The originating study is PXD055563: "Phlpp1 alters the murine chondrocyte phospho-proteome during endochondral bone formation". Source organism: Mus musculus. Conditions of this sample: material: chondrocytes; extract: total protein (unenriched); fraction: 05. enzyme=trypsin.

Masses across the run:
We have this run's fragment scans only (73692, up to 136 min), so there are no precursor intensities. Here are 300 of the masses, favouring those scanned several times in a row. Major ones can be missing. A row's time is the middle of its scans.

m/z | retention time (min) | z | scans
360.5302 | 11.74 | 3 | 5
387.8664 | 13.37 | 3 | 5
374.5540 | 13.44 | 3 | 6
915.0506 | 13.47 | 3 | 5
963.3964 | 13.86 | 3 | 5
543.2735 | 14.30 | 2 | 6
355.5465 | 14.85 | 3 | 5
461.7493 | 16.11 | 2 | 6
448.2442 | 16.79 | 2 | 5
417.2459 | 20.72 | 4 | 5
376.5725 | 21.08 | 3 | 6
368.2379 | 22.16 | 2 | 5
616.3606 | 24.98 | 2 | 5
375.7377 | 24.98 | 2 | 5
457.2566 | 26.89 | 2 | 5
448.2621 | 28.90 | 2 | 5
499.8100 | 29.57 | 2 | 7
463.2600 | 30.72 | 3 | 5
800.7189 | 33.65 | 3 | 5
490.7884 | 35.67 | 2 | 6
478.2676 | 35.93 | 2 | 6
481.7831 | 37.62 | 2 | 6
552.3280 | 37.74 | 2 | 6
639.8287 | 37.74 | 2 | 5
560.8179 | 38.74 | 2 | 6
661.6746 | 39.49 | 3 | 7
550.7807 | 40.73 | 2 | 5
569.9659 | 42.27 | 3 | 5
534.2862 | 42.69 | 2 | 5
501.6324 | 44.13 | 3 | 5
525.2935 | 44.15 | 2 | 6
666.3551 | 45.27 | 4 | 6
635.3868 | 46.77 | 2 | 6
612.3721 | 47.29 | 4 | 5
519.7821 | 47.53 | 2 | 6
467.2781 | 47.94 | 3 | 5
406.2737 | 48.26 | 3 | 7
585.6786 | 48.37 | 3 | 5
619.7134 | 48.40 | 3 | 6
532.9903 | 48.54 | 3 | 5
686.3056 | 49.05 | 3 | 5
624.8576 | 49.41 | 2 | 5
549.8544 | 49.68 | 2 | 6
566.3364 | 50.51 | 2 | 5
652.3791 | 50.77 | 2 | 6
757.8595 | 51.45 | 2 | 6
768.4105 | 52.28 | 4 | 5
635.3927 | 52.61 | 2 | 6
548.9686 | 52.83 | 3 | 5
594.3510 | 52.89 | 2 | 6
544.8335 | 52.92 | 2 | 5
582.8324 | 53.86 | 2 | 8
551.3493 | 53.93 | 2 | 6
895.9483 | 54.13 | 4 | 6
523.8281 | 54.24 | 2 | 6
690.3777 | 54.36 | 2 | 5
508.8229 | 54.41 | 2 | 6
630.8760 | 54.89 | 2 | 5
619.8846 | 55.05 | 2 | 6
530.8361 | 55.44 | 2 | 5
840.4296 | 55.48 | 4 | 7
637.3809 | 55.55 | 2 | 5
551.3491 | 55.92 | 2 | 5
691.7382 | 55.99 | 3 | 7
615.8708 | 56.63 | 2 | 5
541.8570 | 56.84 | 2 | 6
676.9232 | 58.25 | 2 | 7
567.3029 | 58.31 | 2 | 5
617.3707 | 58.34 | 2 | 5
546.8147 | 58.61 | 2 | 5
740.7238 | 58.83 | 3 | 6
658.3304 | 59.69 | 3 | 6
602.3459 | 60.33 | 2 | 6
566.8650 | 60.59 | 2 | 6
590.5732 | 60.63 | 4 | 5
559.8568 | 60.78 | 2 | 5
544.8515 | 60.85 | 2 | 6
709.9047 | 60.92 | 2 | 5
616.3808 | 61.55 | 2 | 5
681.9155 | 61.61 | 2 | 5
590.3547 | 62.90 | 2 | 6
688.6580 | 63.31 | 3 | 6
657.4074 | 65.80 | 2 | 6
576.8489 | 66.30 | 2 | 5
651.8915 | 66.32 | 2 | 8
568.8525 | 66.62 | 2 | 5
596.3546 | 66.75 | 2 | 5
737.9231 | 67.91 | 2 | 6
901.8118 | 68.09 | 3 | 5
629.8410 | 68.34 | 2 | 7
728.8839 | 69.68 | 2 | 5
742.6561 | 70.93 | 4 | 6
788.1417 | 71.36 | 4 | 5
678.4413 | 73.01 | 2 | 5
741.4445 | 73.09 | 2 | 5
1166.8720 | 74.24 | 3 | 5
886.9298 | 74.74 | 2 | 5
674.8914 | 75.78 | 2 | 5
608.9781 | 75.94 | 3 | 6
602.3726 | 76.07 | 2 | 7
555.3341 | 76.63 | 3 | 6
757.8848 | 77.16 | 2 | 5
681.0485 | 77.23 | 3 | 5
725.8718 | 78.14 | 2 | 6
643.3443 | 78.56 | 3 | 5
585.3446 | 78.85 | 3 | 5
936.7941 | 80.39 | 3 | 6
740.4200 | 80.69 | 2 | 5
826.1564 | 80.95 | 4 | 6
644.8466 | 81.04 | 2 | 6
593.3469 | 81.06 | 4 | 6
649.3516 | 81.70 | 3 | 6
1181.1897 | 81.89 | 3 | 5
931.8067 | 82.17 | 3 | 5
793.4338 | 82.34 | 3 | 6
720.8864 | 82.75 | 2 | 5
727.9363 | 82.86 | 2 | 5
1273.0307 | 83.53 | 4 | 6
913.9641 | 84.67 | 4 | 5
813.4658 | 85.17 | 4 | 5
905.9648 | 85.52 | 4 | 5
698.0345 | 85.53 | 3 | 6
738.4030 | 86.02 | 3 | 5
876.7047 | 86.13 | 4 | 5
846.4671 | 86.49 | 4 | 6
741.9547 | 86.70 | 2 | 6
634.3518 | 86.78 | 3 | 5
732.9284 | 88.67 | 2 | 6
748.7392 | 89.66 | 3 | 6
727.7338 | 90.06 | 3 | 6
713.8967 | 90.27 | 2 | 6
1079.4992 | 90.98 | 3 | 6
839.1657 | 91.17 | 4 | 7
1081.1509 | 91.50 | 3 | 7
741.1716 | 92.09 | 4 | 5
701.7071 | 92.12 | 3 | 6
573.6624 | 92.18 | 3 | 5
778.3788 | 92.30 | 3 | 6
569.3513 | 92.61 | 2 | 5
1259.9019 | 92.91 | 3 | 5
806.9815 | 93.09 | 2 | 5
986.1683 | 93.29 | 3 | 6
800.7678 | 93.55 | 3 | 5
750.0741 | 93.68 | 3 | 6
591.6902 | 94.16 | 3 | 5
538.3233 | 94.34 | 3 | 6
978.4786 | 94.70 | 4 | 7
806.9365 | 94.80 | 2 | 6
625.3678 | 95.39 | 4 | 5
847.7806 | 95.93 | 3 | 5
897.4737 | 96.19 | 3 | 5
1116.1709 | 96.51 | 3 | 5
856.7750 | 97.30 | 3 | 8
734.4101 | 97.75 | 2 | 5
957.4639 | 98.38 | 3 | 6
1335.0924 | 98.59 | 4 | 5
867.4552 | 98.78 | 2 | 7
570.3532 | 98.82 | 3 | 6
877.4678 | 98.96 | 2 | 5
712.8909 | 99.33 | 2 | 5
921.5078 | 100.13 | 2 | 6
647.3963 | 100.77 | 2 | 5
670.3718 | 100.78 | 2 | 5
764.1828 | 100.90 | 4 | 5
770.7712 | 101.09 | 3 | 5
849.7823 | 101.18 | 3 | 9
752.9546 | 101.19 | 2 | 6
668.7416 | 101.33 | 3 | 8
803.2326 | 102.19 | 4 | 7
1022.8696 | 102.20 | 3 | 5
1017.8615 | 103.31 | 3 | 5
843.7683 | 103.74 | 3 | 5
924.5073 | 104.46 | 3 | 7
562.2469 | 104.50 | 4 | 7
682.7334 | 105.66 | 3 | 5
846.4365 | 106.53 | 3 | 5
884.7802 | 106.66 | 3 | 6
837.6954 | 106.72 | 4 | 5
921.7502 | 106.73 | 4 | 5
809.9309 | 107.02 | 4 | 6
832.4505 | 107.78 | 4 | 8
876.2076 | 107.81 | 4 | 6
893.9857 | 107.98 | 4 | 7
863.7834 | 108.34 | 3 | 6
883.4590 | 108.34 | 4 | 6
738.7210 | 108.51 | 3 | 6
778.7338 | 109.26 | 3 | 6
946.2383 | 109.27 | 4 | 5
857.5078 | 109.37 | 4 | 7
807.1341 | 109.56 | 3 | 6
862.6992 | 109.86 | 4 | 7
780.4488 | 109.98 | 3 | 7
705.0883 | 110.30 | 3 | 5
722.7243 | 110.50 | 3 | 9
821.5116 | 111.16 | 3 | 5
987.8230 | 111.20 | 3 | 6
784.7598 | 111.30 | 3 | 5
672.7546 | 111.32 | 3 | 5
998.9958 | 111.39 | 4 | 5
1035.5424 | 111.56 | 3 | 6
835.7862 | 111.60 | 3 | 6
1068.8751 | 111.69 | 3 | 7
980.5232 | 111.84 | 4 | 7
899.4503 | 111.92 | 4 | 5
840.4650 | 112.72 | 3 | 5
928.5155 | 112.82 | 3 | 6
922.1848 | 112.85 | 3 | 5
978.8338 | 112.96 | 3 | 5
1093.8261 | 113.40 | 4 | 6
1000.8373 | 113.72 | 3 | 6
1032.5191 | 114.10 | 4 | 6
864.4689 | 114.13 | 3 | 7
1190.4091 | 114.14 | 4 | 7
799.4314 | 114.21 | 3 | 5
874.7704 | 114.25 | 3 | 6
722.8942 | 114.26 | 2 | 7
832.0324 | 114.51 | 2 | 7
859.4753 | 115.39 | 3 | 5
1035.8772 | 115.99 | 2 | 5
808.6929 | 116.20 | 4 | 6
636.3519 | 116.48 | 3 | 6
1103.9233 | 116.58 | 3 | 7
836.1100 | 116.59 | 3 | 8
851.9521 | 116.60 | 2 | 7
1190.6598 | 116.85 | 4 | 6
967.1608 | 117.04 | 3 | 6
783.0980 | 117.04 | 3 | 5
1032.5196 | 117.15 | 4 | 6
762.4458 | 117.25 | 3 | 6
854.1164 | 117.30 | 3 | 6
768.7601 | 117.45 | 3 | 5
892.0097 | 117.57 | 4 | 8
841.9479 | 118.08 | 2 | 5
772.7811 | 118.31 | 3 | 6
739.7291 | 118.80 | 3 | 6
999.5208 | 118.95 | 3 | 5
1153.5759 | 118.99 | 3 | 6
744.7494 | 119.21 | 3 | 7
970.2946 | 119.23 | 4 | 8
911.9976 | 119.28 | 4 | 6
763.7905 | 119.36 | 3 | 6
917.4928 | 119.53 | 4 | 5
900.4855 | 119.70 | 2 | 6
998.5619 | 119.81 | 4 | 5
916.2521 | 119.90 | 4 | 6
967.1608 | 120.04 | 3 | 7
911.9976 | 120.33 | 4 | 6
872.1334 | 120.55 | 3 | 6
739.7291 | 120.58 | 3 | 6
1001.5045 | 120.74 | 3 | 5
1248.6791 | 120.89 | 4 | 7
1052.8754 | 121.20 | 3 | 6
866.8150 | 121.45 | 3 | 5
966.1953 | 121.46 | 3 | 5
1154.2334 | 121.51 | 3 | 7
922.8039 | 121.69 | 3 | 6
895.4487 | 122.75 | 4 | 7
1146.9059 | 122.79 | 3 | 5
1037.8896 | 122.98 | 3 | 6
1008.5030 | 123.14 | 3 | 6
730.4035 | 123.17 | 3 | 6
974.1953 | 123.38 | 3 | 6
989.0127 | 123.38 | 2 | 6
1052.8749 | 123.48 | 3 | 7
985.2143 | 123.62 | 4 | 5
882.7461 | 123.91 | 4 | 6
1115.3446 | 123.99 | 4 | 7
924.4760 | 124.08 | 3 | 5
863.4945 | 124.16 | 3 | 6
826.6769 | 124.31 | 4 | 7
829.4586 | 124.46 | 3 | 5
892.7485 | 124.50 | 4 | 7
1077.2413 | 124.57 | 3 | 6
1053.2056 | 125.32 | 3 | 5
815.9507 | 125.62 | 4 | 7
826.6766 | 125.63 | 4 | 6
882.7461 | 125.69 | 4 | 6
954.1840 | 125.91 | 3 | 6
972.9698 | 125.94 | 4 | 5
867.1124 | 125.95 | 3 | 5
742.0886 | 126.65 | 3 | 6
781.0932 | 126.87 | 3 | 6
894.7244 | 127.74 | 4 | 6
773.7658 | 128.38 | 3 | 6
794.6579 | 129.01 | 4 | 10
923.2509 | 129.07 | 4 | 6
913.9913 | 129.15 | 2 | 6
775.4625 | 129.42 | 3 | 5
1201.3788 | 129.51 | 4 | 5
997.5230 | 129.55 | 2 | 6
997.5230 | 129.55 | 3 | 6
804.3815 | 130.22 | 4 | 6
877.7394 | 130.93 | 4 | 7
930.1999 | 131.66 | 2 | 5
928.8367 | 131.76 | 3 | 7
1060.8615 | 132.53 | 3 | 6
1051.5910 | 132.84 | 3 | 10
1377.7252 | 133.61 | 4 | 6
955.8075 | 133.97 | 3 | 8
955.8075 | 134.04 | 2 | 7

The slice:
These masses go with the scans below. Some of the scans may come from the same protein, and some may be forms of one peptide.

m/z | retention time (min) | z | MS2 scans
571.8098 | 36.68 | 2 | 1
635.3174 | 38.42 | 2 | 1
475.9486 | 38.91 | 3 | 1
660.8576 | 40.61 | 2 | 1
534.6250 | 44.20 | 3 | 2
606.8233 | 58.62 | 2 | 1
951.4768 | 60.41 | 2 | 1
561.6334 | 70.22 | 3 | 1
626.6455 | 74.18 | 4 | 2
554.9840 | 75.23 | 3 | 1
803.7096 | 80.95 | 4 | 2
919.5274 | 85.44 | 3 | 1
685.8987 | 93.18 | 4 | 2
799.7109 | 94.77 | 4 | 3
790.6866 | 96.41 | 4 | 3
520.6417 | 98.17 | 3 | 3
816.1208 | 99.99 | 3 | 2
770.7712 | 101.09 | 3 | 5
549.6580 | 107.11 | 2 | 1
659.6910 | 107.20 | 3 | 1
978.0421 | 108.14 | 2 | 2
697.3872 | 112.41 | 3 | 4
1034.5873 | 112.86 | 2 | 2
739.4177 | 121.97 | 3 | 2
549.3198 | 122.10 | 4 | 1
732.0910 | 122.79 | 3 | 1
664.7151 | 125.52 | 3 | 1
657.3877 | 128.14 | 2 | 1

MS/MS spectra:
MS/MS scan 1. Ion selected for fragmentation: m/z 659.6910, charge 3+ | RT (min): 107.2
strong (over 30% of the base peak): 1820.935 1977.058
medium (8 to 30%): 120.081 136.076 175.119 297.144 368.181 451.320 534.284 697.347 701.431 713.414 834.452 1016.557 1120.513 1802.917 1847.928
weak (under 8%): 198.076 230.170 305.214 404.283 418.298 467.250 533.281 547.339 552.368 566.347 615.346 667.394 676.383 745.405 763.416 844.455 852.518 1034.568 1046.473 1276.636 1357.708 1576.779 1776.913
Proposed peptide: (+304.21)-VSETVAFTDVNSILR + a sodium ion in place of a proton (+21.982 Da) (site open) [40%]
Marked peaks:
175.119  y1+
701.431  y6+
1357.708  y12+
404.283  b1+
1276.636  b9+
1576.779  b12+
1977.058  prec+
120.081  immonium F
305.214  intact tag

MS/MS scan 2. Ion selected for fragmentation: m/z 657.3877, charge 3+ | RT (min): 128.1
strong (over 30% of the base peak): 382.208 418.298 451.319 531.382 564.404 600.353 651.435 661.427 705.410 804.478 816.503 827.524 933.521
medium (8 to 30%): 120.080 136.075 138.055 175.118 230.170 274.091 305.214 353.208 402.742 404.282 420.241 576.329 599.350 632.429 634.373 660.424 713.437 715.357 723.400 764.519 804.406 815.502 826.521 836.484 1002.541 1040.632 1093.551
Proposed peptide: (+304.21)-VTEAVEC(+57.02)LLSLK(+304.21) [99%]
Marked peaks:
451.319  y1+
564.404  y2+
651.435  y3+
764.519  y4+
404.282  b1+
634.373  b3+
705.410  b4+
804.478  b5+
933.521  b6+
1093.551  b7+
305.214  intact tag

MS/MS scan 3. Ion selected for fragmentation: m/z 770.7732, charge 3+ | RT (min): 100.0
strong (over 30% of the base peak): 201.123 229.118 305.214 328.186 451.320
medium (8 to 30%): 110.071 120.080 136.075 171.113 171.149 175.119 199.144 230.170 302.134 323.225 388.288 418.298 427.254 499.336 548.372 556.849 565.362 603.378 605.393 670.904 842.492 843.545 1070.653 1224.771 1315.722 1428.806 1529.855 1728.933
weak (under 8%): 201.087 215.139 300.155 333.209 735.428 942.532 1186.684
Proposed peptide: DIVVAETLEDLDK(+304.21)NK(+304.21) [99%]
Marked peaks:
451.320  y1+
565.362  y2+
499.336  y3++
556.849  y4++
670.904  y6++
735.428  y7++
842.492  y9++
942.532  y11++
229.118  b2+
328.186  b3+
427.254  b4+
1728.933  b13-NH3+
201.123  a2+
171.113  internal VA
171.149  internal VV-CO
199.144  internal VV
201.087  internal AE
215.139  internal TL
300.155  internal VAE
302.134  internal AET
305.214  intact tag

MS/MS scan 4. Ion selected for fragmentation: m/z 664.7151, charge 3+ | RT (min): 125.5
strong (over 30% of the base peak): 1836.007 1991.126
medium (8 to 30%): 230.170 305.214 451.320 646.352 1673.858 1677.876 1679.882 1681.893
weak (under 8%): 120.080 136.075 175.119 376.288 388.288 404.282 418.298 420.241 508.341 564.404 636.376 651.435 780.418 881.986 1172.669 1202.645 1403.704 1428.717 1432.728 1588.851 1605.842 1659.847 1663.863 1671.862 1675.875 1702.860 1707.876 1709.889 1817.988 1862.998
Proposed peptide: (+304.21)-VTEAVEC(+57.02)LLSLK(+304.21) + a sodium ion in place of a proton (+21.982 Da) (site open) [40%]
Marked peaks:
451.320  y1+
564.404  y2+
651.435  y3+
1588.851  y11+
404.282  b1+
376.288  a1+
305.214  intact tag

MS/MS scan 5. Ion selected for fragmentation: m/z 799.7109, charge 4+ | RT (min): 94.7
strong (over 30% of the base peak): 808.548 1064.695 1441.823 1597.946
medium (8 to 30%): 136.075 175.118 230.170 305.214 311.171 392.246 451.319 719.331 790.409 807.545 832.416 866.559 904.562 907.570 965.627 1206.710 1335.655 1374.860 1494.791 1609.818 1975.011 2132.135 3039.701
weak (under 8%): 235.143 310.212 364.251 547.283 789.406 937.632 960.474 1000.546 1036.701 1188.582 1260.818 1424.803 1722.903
Proposed peptide: (+304.21)-K(+304.21)EVVPVNVLDAQEEMK(+304.21)EVAR [90%]
Marked peaks:
175.118  y1+
1494.791  y10+
1609.818  y11+
1722.903  y12+
2132.135  y16+
866.559  b2+
965.627  b3+
1064.695  b4+
1260.818  b6+
1374.860  b7+
937.632  a3+
1036.701  a4+
311.171  internal PVN
305.214  intact tag

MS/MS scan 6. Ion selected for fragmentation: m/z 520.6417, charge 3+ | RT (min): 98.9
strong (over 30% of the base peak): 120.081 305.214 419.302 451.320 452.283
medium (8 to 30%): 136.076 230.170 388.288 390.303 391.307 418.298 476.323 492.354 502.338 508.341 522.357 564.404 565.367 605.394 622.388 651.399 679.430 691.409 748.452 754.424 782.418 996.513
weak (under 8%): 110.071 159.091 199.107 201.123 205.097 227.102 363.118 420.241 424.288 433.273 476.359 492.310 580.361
Proposed peptide: (+304.21)-FLGC(+57.02)VDIK(+304.21) [99%]
Marked peaks:
451.320  y1+
564.404  y2+
679.430  y3+
452.283  b1+
565.367  b2+
622.388  b3+
782.418  b4+
996.513  b6+
424.288  a1+
754.424  a4+
120.081  immonium F
305.214  intact tag

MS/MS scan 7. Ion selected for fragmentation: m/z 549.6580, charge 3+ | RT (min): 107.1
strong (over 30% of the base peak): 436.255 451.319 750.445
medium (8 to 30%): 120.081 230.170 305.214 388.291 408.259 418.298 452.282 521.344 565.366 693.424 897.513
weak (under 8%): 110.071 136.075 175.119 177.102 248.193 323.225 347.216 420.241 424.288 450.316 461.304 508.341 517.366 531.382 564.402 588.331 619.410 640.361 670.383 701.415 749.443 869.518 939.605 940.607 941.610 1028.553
Proposed peptide: (+304.21)-FLQGFMAPK(+304.21) [99%]
Marked peaks:
451.319  y1+
619.410  y3+
452.282  b1+
565.366  b2+
693.424  b3+
750.445  b4+
897.513  b5+
1028.553  b6+
424.288  a1+
869.518  a5+
120.081  immonium F
305.214  intact tag

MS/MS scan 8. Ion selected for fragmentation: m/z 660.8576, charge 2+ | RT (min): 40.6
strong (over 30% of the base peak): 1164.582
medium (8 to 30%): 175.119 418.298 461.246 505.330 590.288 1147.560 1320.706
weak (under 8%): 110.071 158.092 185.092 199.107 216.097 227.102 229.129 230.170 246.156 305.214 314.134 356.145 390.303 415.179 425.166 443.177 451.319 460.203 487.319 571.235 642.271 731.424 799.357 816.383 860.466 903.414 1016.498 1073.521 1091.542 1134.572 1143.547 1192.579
Proposed peptide: (+304.21)-LSPEESQAR [99%]
Marked peaks:
175.119  y1+
246.156  y2+
461.246  y4+
590.288  y5+
816.383  y7+
903.414  y8+
418.298  b1+
505.330  b2+
731.424  b4+
860.466  b5+
158.092  y1-NH3+
229.129  y2-NH3+
799.357  y7-NH3+
487.319  b2-H2O+
390.303  a1+
1320.706  prec+
314.134  internal SPE
356.145  internal PEE
443.177  internal SPEE
571.235  internal PEESQ
642.271  internal PEESQA
305.214  intact tag

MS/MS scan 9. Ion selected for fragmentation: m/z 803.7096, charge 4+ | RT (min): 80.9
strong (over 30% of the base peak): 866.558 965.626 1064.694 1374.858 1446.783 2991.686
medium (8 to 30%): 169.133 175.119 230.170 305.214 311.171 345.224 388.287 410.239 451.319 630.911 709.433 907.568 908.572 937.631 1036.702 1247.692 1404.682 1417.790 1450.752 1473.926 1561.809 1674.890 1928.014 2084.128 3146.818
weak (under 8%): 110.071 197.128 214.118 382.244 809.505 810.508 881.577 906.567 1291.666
Relative to scan 5, the neutral mass is about 15.99 Da heavier. The peaks in common include scan 5's b2+, b3+, b4+, b7+ and y1+.
Proposed peptide: (+304.21)-K(+304.21)EVVPVNVLDAQEEM(+15.99)K(+304.21)EVAR [90%]
Marked peaks:
175.119  y1+
345.224  y3+
906.567  y5+
866.558  b2+
965.626  b3+
1064.694  b4+
630.911  b6++
1374.858  b7+
1473.926  b8+
1247.692  y8-CH4SO+
1446.783  y10-CH4SO+
1561.809  y11-CH4SO+
1674.890  y12-CH4SO+
2084.128  y16-CH4SO+
937.631  a3+
1036.702  a4+
169.133  internal VP-CO
197.128  internal VP
214.118  internal VN
311.171  internal PVN
410.239  internal VPVN
305.214  intact tag

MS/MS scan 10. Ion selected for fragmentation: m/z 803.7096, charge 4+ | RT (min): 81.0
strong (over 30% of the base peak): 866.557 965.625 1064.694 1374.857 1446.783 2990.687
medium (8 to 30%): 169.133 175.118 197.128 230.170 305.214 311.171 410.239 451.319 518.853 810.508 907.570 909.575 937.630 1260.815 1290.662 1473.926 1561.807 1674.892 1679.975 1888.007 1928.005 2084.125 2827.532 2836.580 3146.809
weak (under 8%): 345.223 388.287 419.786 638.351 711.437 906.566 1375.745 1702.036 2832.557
Same precursor as scan 9 and at about the same time. The peaks in common include scan 9's b2+, b3+, b4+, b7+, b8+, y1+, y3+ and y5+.
Proposed peptide: (+304.21)-K(+304.21)EVVPVNVLDAQEEM(+15.99)K(+304.21)EVAR [99%]
Marked peaks:
175.118  y1+
345.223  y3+
906.566  y5+
866.557  b2+
965.625  b3+
1064.694  b4+
1260.815  b6+
1374.857  b7+
1473.926  b8+
1702.036  b10+
1375.745  y9-CH4SO+
1446.783  y10-CH4SO+
1561.807  y11-CH4SO+
1674.892  y12-CH4SO+
1888.007  y14-CH4SO+
2084.125  y16-CH4SO+
937.630  a3+
169.133  internal VP-CO
197.128  internal VP
311.171  internal PVN
410.239  internal VPVN
638.351  internal PVNVLD
305.214  intact tag

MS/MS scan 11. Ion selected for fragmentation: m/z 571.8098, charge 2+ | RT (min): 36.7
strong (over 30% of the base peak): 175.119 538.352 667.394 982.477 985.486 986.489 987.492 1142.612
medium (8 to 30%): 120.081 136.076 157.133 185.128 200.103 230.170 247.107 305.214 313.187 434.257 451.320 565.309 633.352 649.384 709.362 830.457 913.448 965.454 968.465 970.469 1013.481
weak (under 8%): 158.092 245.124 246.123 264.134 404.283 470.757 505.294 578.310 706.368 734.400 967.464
Proposed peptide: (+304.21)-EAQTFSR [90%]
Marked peaks:
175.119  y1+
709.362  y6+
434.257  b1+
505.294  b2+
633.352  b3+
734.400  b4+
158.092  y1-NH3+
245.124  y2-NH3+
1142.612  prec+
120.081  immonium F
305.214  intact tag

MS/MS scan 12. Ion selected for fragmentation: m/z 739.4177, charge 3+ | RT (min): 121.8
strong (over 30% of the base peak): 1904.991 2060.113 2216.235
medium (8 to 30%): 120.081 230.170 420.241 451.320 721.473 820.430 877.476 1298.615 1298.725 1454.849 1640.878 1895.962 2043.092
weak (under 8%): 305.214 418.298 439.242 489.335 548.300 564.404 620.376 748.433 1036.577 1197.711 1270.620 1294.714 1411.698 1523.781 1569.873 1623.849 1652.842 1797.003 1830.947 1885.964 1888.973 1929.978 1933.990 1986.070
Proposed peptide: (+304.21)-DQVDSAVQELLQLK(+304.21) plus a sodium ion in place of a proton (+21.982 Da), site not determined [90%]
Marked peaks:
451.320  y1+
564.404  y2+
1197.711  y7+
1454.849  y10+
1569.873  y11+
1797.003  y13+
420.241  b1+
548.300  b2+
1298.615  b9+
1411.698  b10+
1652.842  b12+
1270.620  a9+
2216.235  prec+
305.214  intact tag

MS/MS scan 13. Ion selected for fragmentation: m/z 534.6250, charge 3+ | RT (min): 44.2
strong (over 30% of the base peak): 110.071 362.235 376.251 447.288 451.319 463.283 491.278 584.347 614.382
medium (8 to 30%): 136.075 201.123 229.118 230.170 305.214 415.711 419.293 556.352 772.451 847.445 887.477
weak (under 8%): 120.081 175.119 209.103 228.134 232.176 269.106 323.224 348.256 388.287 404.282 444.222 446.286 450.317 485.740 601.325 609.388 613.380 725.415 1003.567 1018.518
Proposed peptide: (+304.21)-AAHMDGTYK(+304.21) [99%]
Marked peaks:
451.319  y1+
614.382  y2+
772.451  y4+
887.477  y5+
1018.518  y6+
376.251  b1+
447.288  b2+
584.347  b3+
415.711  b5++
444.222  b6++
485.740  b7-H2O++
348.256  a1+
419.293  a2+
556.352  a3+
209.103  internal AH
269.106  internal HM
110.071  immonium H
136.075  immonium Y
305.214  intact tag

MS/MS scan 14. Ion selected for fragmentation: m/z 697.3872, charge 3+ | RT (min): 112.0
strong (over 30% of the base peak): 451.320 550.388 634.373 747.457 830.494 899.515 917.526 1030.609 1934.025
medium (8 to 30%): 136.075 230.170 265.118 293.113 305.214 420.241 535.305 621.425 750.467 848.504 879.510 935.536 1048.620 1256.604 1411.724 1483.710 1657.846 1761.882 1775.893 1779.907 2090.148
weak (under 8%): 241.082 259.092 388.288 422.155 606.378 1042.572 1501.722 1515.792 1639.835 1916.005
Proposed peptide: unassigned

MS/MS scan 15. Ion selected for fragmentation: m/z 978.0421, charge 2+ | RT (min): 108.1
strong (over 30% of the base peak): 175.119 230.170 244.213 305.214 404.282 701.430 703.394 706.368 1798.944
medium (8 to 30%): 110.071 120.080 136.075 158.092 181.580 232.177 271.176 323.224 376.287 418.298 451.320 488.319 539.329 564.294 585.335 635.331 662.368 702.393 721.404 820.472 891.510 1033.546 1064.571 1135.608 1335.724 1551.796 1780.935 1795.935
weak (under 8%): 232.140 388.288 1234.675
Proposed peptide: (+304.21)-VSETVAFTDVNSILR [99%]
Marked peaks:
175.119  y1+
488.319  y4+
701.430  y6+
1064.571  y9+
1135.608  y10+
1234.675  y11+
1335.724  y12+
1551.796  y14+
404.282  b1+
721.404  b4+
820.472  b5+
891.510  b6+
158.092  y1-NH3+
271.176  y2-NH3+
585.335  y5-NH3+
703.394  b4-H2O+
376.287  a1+
120.080  immonium F
305.214  intact tag

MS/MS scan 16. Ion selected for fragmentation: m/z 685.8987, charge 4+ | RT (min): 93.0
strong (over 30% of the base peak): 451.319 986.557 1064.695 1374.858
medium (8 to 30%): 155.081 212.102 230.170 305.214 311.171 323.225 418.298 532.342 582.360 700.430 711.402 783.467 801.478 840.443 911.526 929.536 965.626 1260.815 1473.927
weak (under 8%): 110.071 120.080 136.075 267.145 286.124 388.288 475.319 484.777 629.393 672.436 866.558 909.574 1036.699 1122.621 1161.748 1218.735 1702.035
Relative to scan 5, the neutral mass is about 455.25 Da lighter. Shared peaks include scan 5's b2+, b3+, b4+, b6+ and b7+.
Proposed peptide: (+304.21)-K(+304.21)EVVPVNVLDAQEEMK(+304.21) [99%]
Marked peaks:
451.319  y1+
582.360  y2+
711.402  y3+
840.443  y4+
866.558  b2+
965.626  b3+
1064.695  b4+
1161.748  b5+
1260.815  b6+
1374.858  b7+
1473.927  b8+
1702.035  b10+
1036.699  a4+
311.171  internal PVN
305.214  intact tag

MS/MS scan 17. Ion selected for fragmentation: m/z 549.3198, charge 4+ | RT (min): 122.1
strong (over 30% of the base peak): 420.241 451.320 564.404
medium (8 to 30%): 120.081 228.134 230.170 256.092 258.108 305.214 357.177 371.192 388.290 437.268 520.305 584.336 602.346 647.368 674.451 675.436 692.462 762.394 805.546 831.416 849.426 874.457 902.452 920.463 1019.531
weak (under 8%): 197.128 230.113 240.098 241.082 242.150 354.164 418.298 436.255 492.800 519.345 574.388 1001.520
Relative to scan 12, this peptide measures about 21.98 Da lighter. The peaks in common include scan 12's b1+, y1+ and y2+.
Proposed peptide: (+304.21)-DQVDSAVQELLQLK(+304.21) [99%]
Marked peaks:
451.320  y1+
564.404  y2+
692.462  y3+
805.546  y4+
420.241  b1+
647.368  b3+
762.394  b4+
849.426  b5+
920.463  b6+
1019.531  b7+
674.451  y3-H2O+
675.436  y3-NH3+
831.416  b5-H2O+
902.452  b6-H2O+
1001.520  b7-H2O+
520.305  a2+
228.134  internal QV
230.113  internal QE-CO
240.098  internal QE-H2O
242.150  internal LQ
258.108  internal QE
357.177  internal VQE
371.192  internal QEL
305.214  intact tag

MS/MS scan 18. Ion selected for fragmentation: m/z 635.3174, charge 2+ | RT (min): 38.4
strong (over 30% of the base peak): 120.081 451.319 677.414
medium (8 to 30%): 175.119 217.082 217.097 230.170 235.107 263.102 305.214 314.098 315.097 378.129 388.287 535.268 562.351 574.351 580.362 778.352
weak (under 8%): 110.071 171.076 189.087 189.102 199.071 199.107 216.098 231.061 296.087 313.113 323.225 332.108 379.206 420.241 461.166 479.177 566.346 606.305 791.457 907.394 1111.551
Proposed peptide: FDDTNPEK(+304.21) [99%]
Marked peaks:
451.319  y1+
580.362  y2+
677.414  y3+
791.457  y4+
263.102  b2+
378.129  b3+
479.177  b4+
562.351  y2-H2O+
461.166  b4-H2O+
235.107  a2+
189.087  internal DT-CO
199.071  internal DT-H2O
216.098  internal TN
217.082  internal DT
231.061  internal DD
314.098  internal DDT-H2O
332.108  internal DDT
120.081  immonium F
305.214  intact tag

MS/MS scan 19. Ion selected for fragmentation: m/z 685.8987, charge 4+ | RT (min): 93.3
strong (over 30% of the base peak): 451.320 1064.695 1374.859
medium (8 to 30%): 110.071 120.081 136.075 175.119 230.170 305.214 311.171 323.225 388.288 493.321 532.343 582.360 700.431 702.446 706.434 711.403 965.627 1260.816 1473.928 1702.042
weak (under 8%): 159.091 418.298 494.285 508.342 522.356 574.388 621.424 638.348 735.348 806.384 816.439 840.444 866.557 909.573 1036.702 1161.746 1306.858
The same precursor as scan 16 and at about the same time. Shared peaks include that scan's b6+, b7+, b8+, b10+, y1+, y2+, y3+ and y4+.
Proposed peptide: (+304.21)-K(+304.21)EVVPVNVLDAQEEMK(+304.21) [99%]
Marked peaks:
451.320  y1+
582.360  y2+
711.403  y3+
840.444  y4+
866.557  b2+
965.627  b3+
1064.695  b4+
1161.746  b5+
1260.816  b6+
1374.859  b7+
1473.928  b8+
1702.042  b10+
1036.702  a4+
311.171  internal PVN
638.348  internal PVNVLD
305.214  intact tag

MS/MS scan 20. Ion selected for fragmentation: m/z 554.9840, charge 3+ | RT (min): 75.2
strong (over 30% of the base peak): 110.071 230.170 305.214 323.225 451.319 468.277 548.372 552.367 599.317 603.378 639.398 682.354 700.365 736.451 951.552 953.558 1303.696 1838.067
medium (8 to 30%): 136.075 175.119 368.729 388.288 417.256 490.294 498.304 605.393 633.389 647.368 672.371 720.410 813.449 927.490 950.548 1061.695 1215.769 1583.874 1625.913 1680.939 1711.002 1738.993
Proposed peptide: (+304.21)-YMTLNPSTK(+304.21) [99%]
Marked peaks:
451.319  y1+
552.367  y2+
639.398  y3+
736.451  y4+
368.729  y4++
468.277  b1+
599.317  b2+
700.365  b3+
813.449  b4+
927.490  b5+
682.354  b3-H2O+
672.371  a3+
136.075  immonium Y
305.214  intact tag

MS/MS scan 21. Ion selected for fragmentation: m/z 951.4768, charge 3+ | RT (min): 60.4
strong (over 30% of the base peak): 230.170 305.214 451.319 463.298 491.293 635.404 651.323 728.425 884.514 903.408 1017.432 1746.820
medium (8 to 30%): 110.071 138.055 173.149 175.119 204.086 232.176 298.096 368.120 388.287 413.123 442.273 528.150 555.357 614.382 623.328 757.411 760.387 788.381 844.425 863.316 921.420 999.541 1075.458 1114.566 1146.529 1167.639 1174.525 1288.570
Proposed peptide: not identified

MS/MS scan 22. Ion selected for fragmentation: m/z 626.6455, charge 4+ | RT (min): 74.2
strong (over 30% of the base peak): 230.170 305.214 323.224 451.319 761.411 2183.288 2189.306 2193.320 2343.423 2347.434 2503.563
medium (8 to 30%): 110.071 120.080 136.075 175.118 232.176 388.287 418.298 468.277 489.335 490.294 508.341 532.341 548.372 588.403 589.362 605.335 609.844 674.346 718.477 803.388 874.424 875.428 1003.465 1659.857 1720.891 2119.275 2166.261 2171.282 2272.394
Proposed peptide: (+304.21)-LAVLK(+304.21)EENDK(+304.21)K(+304.21) [90%]
Marked peaks:
451.319  y1+
418.298  b1+
489.335  b2+
588.403  b3+
2503.563  prec+
305.214  intact tag

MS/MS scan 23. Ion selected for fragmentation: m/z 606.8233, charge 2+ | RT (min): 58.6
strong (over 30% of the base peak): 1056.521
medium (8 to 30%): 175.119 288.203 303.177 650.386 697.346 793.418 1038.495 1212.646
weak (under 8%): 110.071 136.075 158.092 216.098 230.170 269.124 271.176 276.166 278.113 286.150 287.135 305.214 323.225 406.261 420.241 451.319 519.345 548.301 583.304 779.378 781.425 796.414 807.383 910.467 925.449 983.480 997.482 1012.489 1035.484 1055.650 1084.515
Proposed peptide: (+304.21)-TLMMEQR [99%]
Marked peaks:
175.119  y1+
303.177  y2+
807.383  y6+
406.261  b1+
519.345  b2+
650.386  b3+
781.425  b4+
910.467  b5+
158.092  y1-NH3+
286.150  y2-NH3+
305.214  intact tag

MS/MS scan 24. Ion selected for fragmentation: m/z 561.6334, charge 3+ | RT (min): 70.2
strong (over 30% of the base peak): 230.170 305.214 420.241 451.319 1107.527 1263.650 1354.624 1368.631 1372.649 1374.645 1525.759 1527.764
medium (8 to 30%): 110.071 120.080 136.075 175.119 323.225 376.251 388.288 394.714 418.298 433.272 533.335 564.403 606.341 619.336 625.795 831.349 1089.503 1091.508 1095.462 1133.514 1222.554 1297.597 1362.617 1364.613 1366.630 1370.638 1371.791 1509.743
Proposed peptide: (+304.21)-DLAAMC(+57.02)HEK(+304.21) [85%]
Marked peaks:
451.319  y1+
1263.650  y8+
420.241  b1+
533.335  b2+
110.071  immonium H
305.214  intact tag

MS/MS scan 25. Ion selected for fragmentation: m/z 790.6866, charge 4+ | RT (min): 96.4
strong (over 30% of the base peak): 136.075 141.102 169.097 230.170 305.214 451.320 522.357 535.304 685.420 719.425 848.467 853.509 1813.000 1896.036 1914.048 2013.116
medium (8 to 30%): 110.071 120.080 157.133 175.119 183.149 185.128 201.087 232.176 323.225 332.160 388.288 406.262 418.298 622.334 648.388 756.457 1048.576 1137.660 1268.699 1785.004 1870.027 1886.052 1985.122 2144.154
Proposed peptide: (+304.21)-TELAEPIAIRPTSETVMYPAYAK(+304.21) [99%]
Marked peaks:
451.320  y1+
522.357  y2+
685.420  y3+
756.457  y4+
853.509  y5+
406.262  b1+
535.304  b2+
648.388  b3+
719.425  b4+
848.467  b5+
1813.000  b14+
1914.048  b15+
2013.116  b16+
2144.154  b17+
1896.036  b15-H2O+
1785.004  a14+
1886.052  a15+
1985.122  a16+
141.102  internal PA-CO
157.133  internal LA-CO
169.097  internal PA
185.128  internal LA
201.087  internal AE
332.160  internal YPA
136.075  immonium Y
305.214  intact tag

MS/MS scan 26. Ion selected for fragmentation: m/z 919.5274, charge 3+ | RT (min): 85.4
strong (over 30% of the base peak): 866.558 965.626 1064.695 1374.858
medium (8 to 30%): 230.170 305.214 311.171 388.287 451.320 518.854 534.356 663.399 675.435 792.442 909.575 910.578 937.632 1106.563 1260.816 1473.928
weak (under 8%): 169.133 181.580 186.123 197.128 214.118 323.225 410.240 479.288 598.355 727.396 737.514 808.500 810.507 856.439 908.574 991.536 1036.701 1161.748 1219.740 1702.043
Against scan 16, this peptide measures about 15.99 Da heavier. The peaks in common include that scan's b3+, b4+, b5+, b6+, b7+, b8+, b10+ and y1+. Shifted by that mass: that scan's y2+ to 598.355, y3+ to 727.396, y4+ to 856.439.
Proposed peptide: (+304.21)-K(+304.21)EVVPVNVLDAQEEM(+15.99)K(+304.21) [99%]
Marked peaks:
451.320  y1+
598.355  y2+
727.396  y3+
856.439  y4+
737.514  b1+
866.558  b2+
965.626  b3+
1064.695  b4+
1161.748  b5+
1260.816  b6+
1374.858  b7+
1473.928  b8+
1702.043  b10+
534.356  y2-CH4SO+
663.399  y3-CH4SO+
792.442  y4-CH4SO+
991.536  y6-CH4SO+
1106.563  y7-CH4SO+
937.632  a3+
1036.701  a4+
169.133  internal VP-CO
186.123  internal VN-CO
197.128  internal VP
214.118  internal VN
311.171  internal PVN
410.240  internal VPVN
305.214  intact tag

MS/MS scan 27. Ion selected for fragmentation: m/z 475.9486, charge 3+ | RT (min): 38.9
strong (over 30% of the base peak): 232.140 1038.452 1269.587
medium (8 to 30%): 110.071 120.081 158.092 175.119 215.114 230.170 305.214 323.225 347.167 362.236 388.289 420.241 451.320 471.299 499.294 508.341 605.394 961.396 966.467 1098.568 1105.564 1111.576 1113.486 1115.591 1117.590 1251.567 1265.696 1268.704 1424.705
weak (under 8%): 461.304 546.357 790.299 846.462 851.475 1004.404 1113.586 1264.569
Proposed peptide: (+304.21)-DLNK(+304.21)DGR [95%]
Marked peaks:
175.119  y1+
232.140  y2+
347.167  y3+
420.241  b1+
158.092  y1-NH3+
215.114  y2-NH3+
305.214  intact tag

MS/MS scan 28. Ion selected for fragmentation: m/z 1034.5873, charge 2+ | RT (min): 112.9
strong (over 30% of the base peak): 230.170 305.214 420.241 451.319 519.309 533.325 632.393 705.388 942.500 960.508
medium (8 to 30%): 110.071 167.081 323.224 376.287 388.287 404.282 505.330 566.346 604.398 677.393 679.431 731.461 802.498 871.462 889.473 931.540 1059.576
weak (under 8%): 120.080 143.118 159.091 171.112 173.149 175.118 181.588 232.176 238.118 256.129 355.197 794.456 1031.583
Proposed peptide: (+304.21)-DIVVAETLEDLDK(+304.21) [99%]
Marked peaks:
451.319  y1+
566.346  y2+
679.431  y3+
794.456  y4+
420.241  b1+
533.325  b2+
632.393  b3+
731.461  b4+
802.498  b5+
931.540  b6+
505.330  a2+
604.398  a3+
305.214  intact tag

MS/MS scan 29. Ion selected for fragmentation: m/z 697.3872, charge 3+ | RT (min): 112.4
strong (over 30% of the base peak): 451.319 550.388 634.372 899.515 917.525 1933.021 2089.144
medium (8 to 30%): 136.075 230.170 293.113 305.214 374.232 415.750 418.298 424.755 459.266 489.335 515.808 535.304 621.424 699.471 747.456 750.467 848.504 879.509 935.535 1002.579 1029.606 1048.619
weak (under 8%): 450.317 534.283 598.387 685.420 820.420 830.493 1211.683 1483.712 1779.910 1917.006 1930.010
Proposed peptide: (+304.21)-DIVVAETLEDLDK(+304.21), carrying a sodium ion in place of a proton (+21.982 Da) at an undetermined site [25%]
Marked peaks:
451.319  y1+
305.214  intact tag

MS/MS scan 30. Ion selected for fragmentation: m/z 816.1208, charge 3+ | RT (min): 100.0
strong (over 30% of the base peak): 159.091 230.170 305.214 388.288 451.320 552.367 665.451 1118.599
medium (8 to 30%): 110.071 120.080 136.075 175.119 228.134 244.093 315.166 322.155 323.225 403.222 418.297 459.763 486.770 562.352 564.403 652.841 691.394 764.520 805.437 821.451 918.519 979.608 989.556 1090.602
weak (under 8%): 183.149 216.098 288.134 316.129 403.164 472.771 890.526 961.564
Proposed peptide: K(+304.21)EENLAEWYSQVITK(+304.21) [98%]
Marked peaks:
451.320  y1+
552.367  y2+
665.451  y3+
764.520  y4+
979.608  y6+
562.352  b2+
691.394  b3+
805.437  b4+
403.222  b4++
918.519  b5+
459.763  b5++
989.556  b6+
1118.599  b7+
652.841  b8++
486.770  b6-NH3++
890.526  a5+
961.564  a6+
1090.602  a7+
216.098  internal SQ
228.134  internal NL
244.093  internal EN
288.134  internal EW-CO
315.166  internal SQV
316.129  internal EW
136.075  immonium Y
159.091  immonium W
305.214  intact tag

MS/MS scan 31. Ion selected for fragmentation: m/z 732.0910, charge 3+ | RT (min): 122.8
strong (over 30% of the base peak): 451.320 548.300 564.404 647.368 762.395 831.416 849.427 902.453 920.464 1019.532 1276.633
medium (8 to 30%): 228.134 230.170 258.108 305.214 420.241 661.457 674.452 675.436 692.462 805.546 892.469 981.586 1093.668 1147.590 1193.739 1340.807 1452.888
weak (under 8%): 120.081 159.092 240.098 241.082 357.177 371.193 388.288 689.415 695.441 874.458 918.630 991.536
The same neutral mass as scan 17, in a different charge state. The peaks in common include scan 17's b4+, b5+, b6+, b7+, y1+, y2+, y3+ and y4+.
Proposed peptide: (+304.21)-DQVDSAVQELLQLK(+304.21) [99%]
Marked peaks:
451.320  y1+
564.404  y2+
692.462  y3+
805.546  y4+
918.630  y5+
420.241  b1+
548.300  b2+
647.368  b3+
762.395  b4+
849.427  b5+
920.464  b6+
1019.532  b7+
1147.590  b8+
1276.633  b9+
674.452  y3-H2O+
675.436  y3-NH3+
831.416  b5-H2O+
902.453  b6-H2O+
892.469  a6+
991.536  a7+
228.134  internal QV
240.098  internal QE-H2O
258.108  internal QE
357.177  internal VQE
371.193  internal QEL
305.214  intact tag

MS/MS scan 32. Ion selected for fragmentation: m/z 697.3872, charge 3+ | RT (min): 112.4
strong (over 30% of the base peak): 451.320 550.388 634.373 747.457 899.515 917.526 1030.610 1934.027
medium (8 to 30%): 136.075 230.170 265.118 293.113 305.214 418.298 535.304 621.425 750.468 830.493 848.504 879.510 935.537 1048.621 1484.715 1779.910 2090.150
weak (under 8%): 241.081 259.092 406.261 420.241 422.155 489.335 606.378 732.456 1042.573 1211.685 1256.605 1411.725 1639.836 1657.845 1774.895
Proposed peptide: unassigned

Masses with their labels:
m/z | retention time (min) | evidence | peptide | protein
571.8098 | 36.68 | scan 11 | (+304.21)-EAQTFSR | Baz1b
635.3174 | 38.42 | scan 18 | FDDTNPEK(+304.21) | Eprs1 (or a close relative)
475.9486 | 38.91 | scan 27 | (+304.21)-DLNK(+304.21)DGR | Rcn3
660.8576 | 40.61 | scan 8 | (+304.21)-LSPEESQAR | Rcn3
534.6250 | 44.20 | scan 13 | (+304.21)-AAHMDGTYK(+304.21) | Tmed2
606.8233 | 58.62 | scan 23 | (+304.21)-TLMMEQR | Slc12a4 (or a close relative)
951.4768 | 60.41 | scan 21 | unknown | -
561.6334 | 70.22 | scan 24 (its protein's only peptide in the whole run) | (+304.21)-DLAAMC(+57.02)HEK(+304.21) | Haus8 (rests on one peptide)
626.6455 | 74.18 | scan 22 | (+304.21)-LAVLK(+304.21)EENDK(+304.21)K(+304.21) | Baz1b
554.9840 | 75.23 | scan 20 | (+304.21)-YMTLNPSTK(+304.21) | Baz1b
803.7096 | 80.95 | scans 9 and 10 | (+304.21)-K(+304.21)EVVPVNVLDAQEEM(+15.99)K(+304.21)EVAR | Eprs1
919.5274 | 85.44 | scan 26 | (+304.21)-K(+304.21)EVVPVNVLDAQEEM(+15.99)K(+304.21) | Eprs1
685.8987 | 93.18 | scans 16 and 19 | (+304.21)-K(+304.21)EVVPVNVLDAQEEMK(+304.21) | Eprs1
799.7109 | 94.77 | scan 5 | (+304.21)-K(+304.21)EVVPVNVLDAQEEMK(+304.21)EVAR | Eprs1
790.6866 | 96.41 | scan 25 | (+304.21)-TELAEPIAIRPTSETVMYPAYAK(+304.21) | Eprs1
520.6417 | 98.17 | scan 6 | (+304.21)-FLGC(+57.02)VDIK(+304.21) | Psmd13
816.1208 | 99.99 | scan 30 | K(+304.21)EENLAEWYSQVITK(+304.21) | Eprs1
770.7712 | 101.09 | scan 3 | DIVVAETLEDLDK(+304.21)NK(+304.21) | Rcn3
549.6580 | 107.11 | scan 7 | (+304.21)-FLQGFMAPK(+304.21) | Baz1b
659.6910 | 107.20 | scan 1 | (+304.21)-VSETVAFTDVNSILR with a sodium ion in place of a proton (+21.982 Da); the site is not settled (only a guess) | Eprs1, if the peptide is right
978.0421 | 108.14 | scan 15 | (+304.21)-VSETVAFTDVNSILR | Eprs1
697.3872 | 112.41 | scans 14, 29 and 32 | (+304.21)-DIVVAETLEDLDK(+304.21) with a sodium ion in place of a proton (+21.982 Da) (unlocalised) (only a guess) | Rcn3, if the peptide is right
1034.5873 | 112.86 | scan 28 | (+304.21)-DIVVAETLEDLDK(+304.21) | Rcn3
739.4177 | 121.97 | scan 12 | (+304.21)-DQVDSAVQELLQLK(+304.21) with a sodium ion in place of a proton (+21.982 Da); the site is not settled | Eprs1
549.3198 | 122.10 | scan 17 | (+304.21)-DQVDSAVQELLQLK(+304.21) | Eprs1
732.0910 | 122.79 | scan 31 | (+304.21)-DQVDSAVQELLQLK(+304.21) | Eprs1
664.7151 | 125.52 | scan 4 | (+304.21)-VTEAVEC(+57.02)LLSLK(+304.21) plus a sodium ion in place of a proton (+21.982 Da), site not determined (only a guess) | Eprs1, if the peptide is right
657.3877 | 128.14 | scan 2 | (+304.21)-VTEAVEC(+57.02)LLSLK(+304.21) | Eprs1

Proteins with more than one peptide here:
- Scans 2, 5, 9, 10, 12, 15, 16, 17, 18, 19, 25, 26, 30 and 31: 8 peptides of Bifunctional glutamate/proline--tRNA ligase (Eprs1, Q8CGC7). These scans cover residues 42-56, 236-243, 513-532, 850-861, 926-939, 1020-1034 and 1110-1132 of its 1512 residues. 1 of the peptides could also come from a close relative. Scans 1 and 4 may belong here too.
- Scans 3, 8, 27 and 28: 4 peptides of Reticulocalbin-3 (Rcn3, Q8BH97). These scans cover residues 71-79, 202-216 and 254-260 of its 328 residues. Scan 29 may belong here too.
- Scans 7, 11, 20 and 22: 4 peptides of Tyrosine-protein kinase BAZ1B (Baz1b, Q9Z277). These scans cover residues 298-306, 782-792, 1108-1116 and 1158-1164 of its 1479 residues.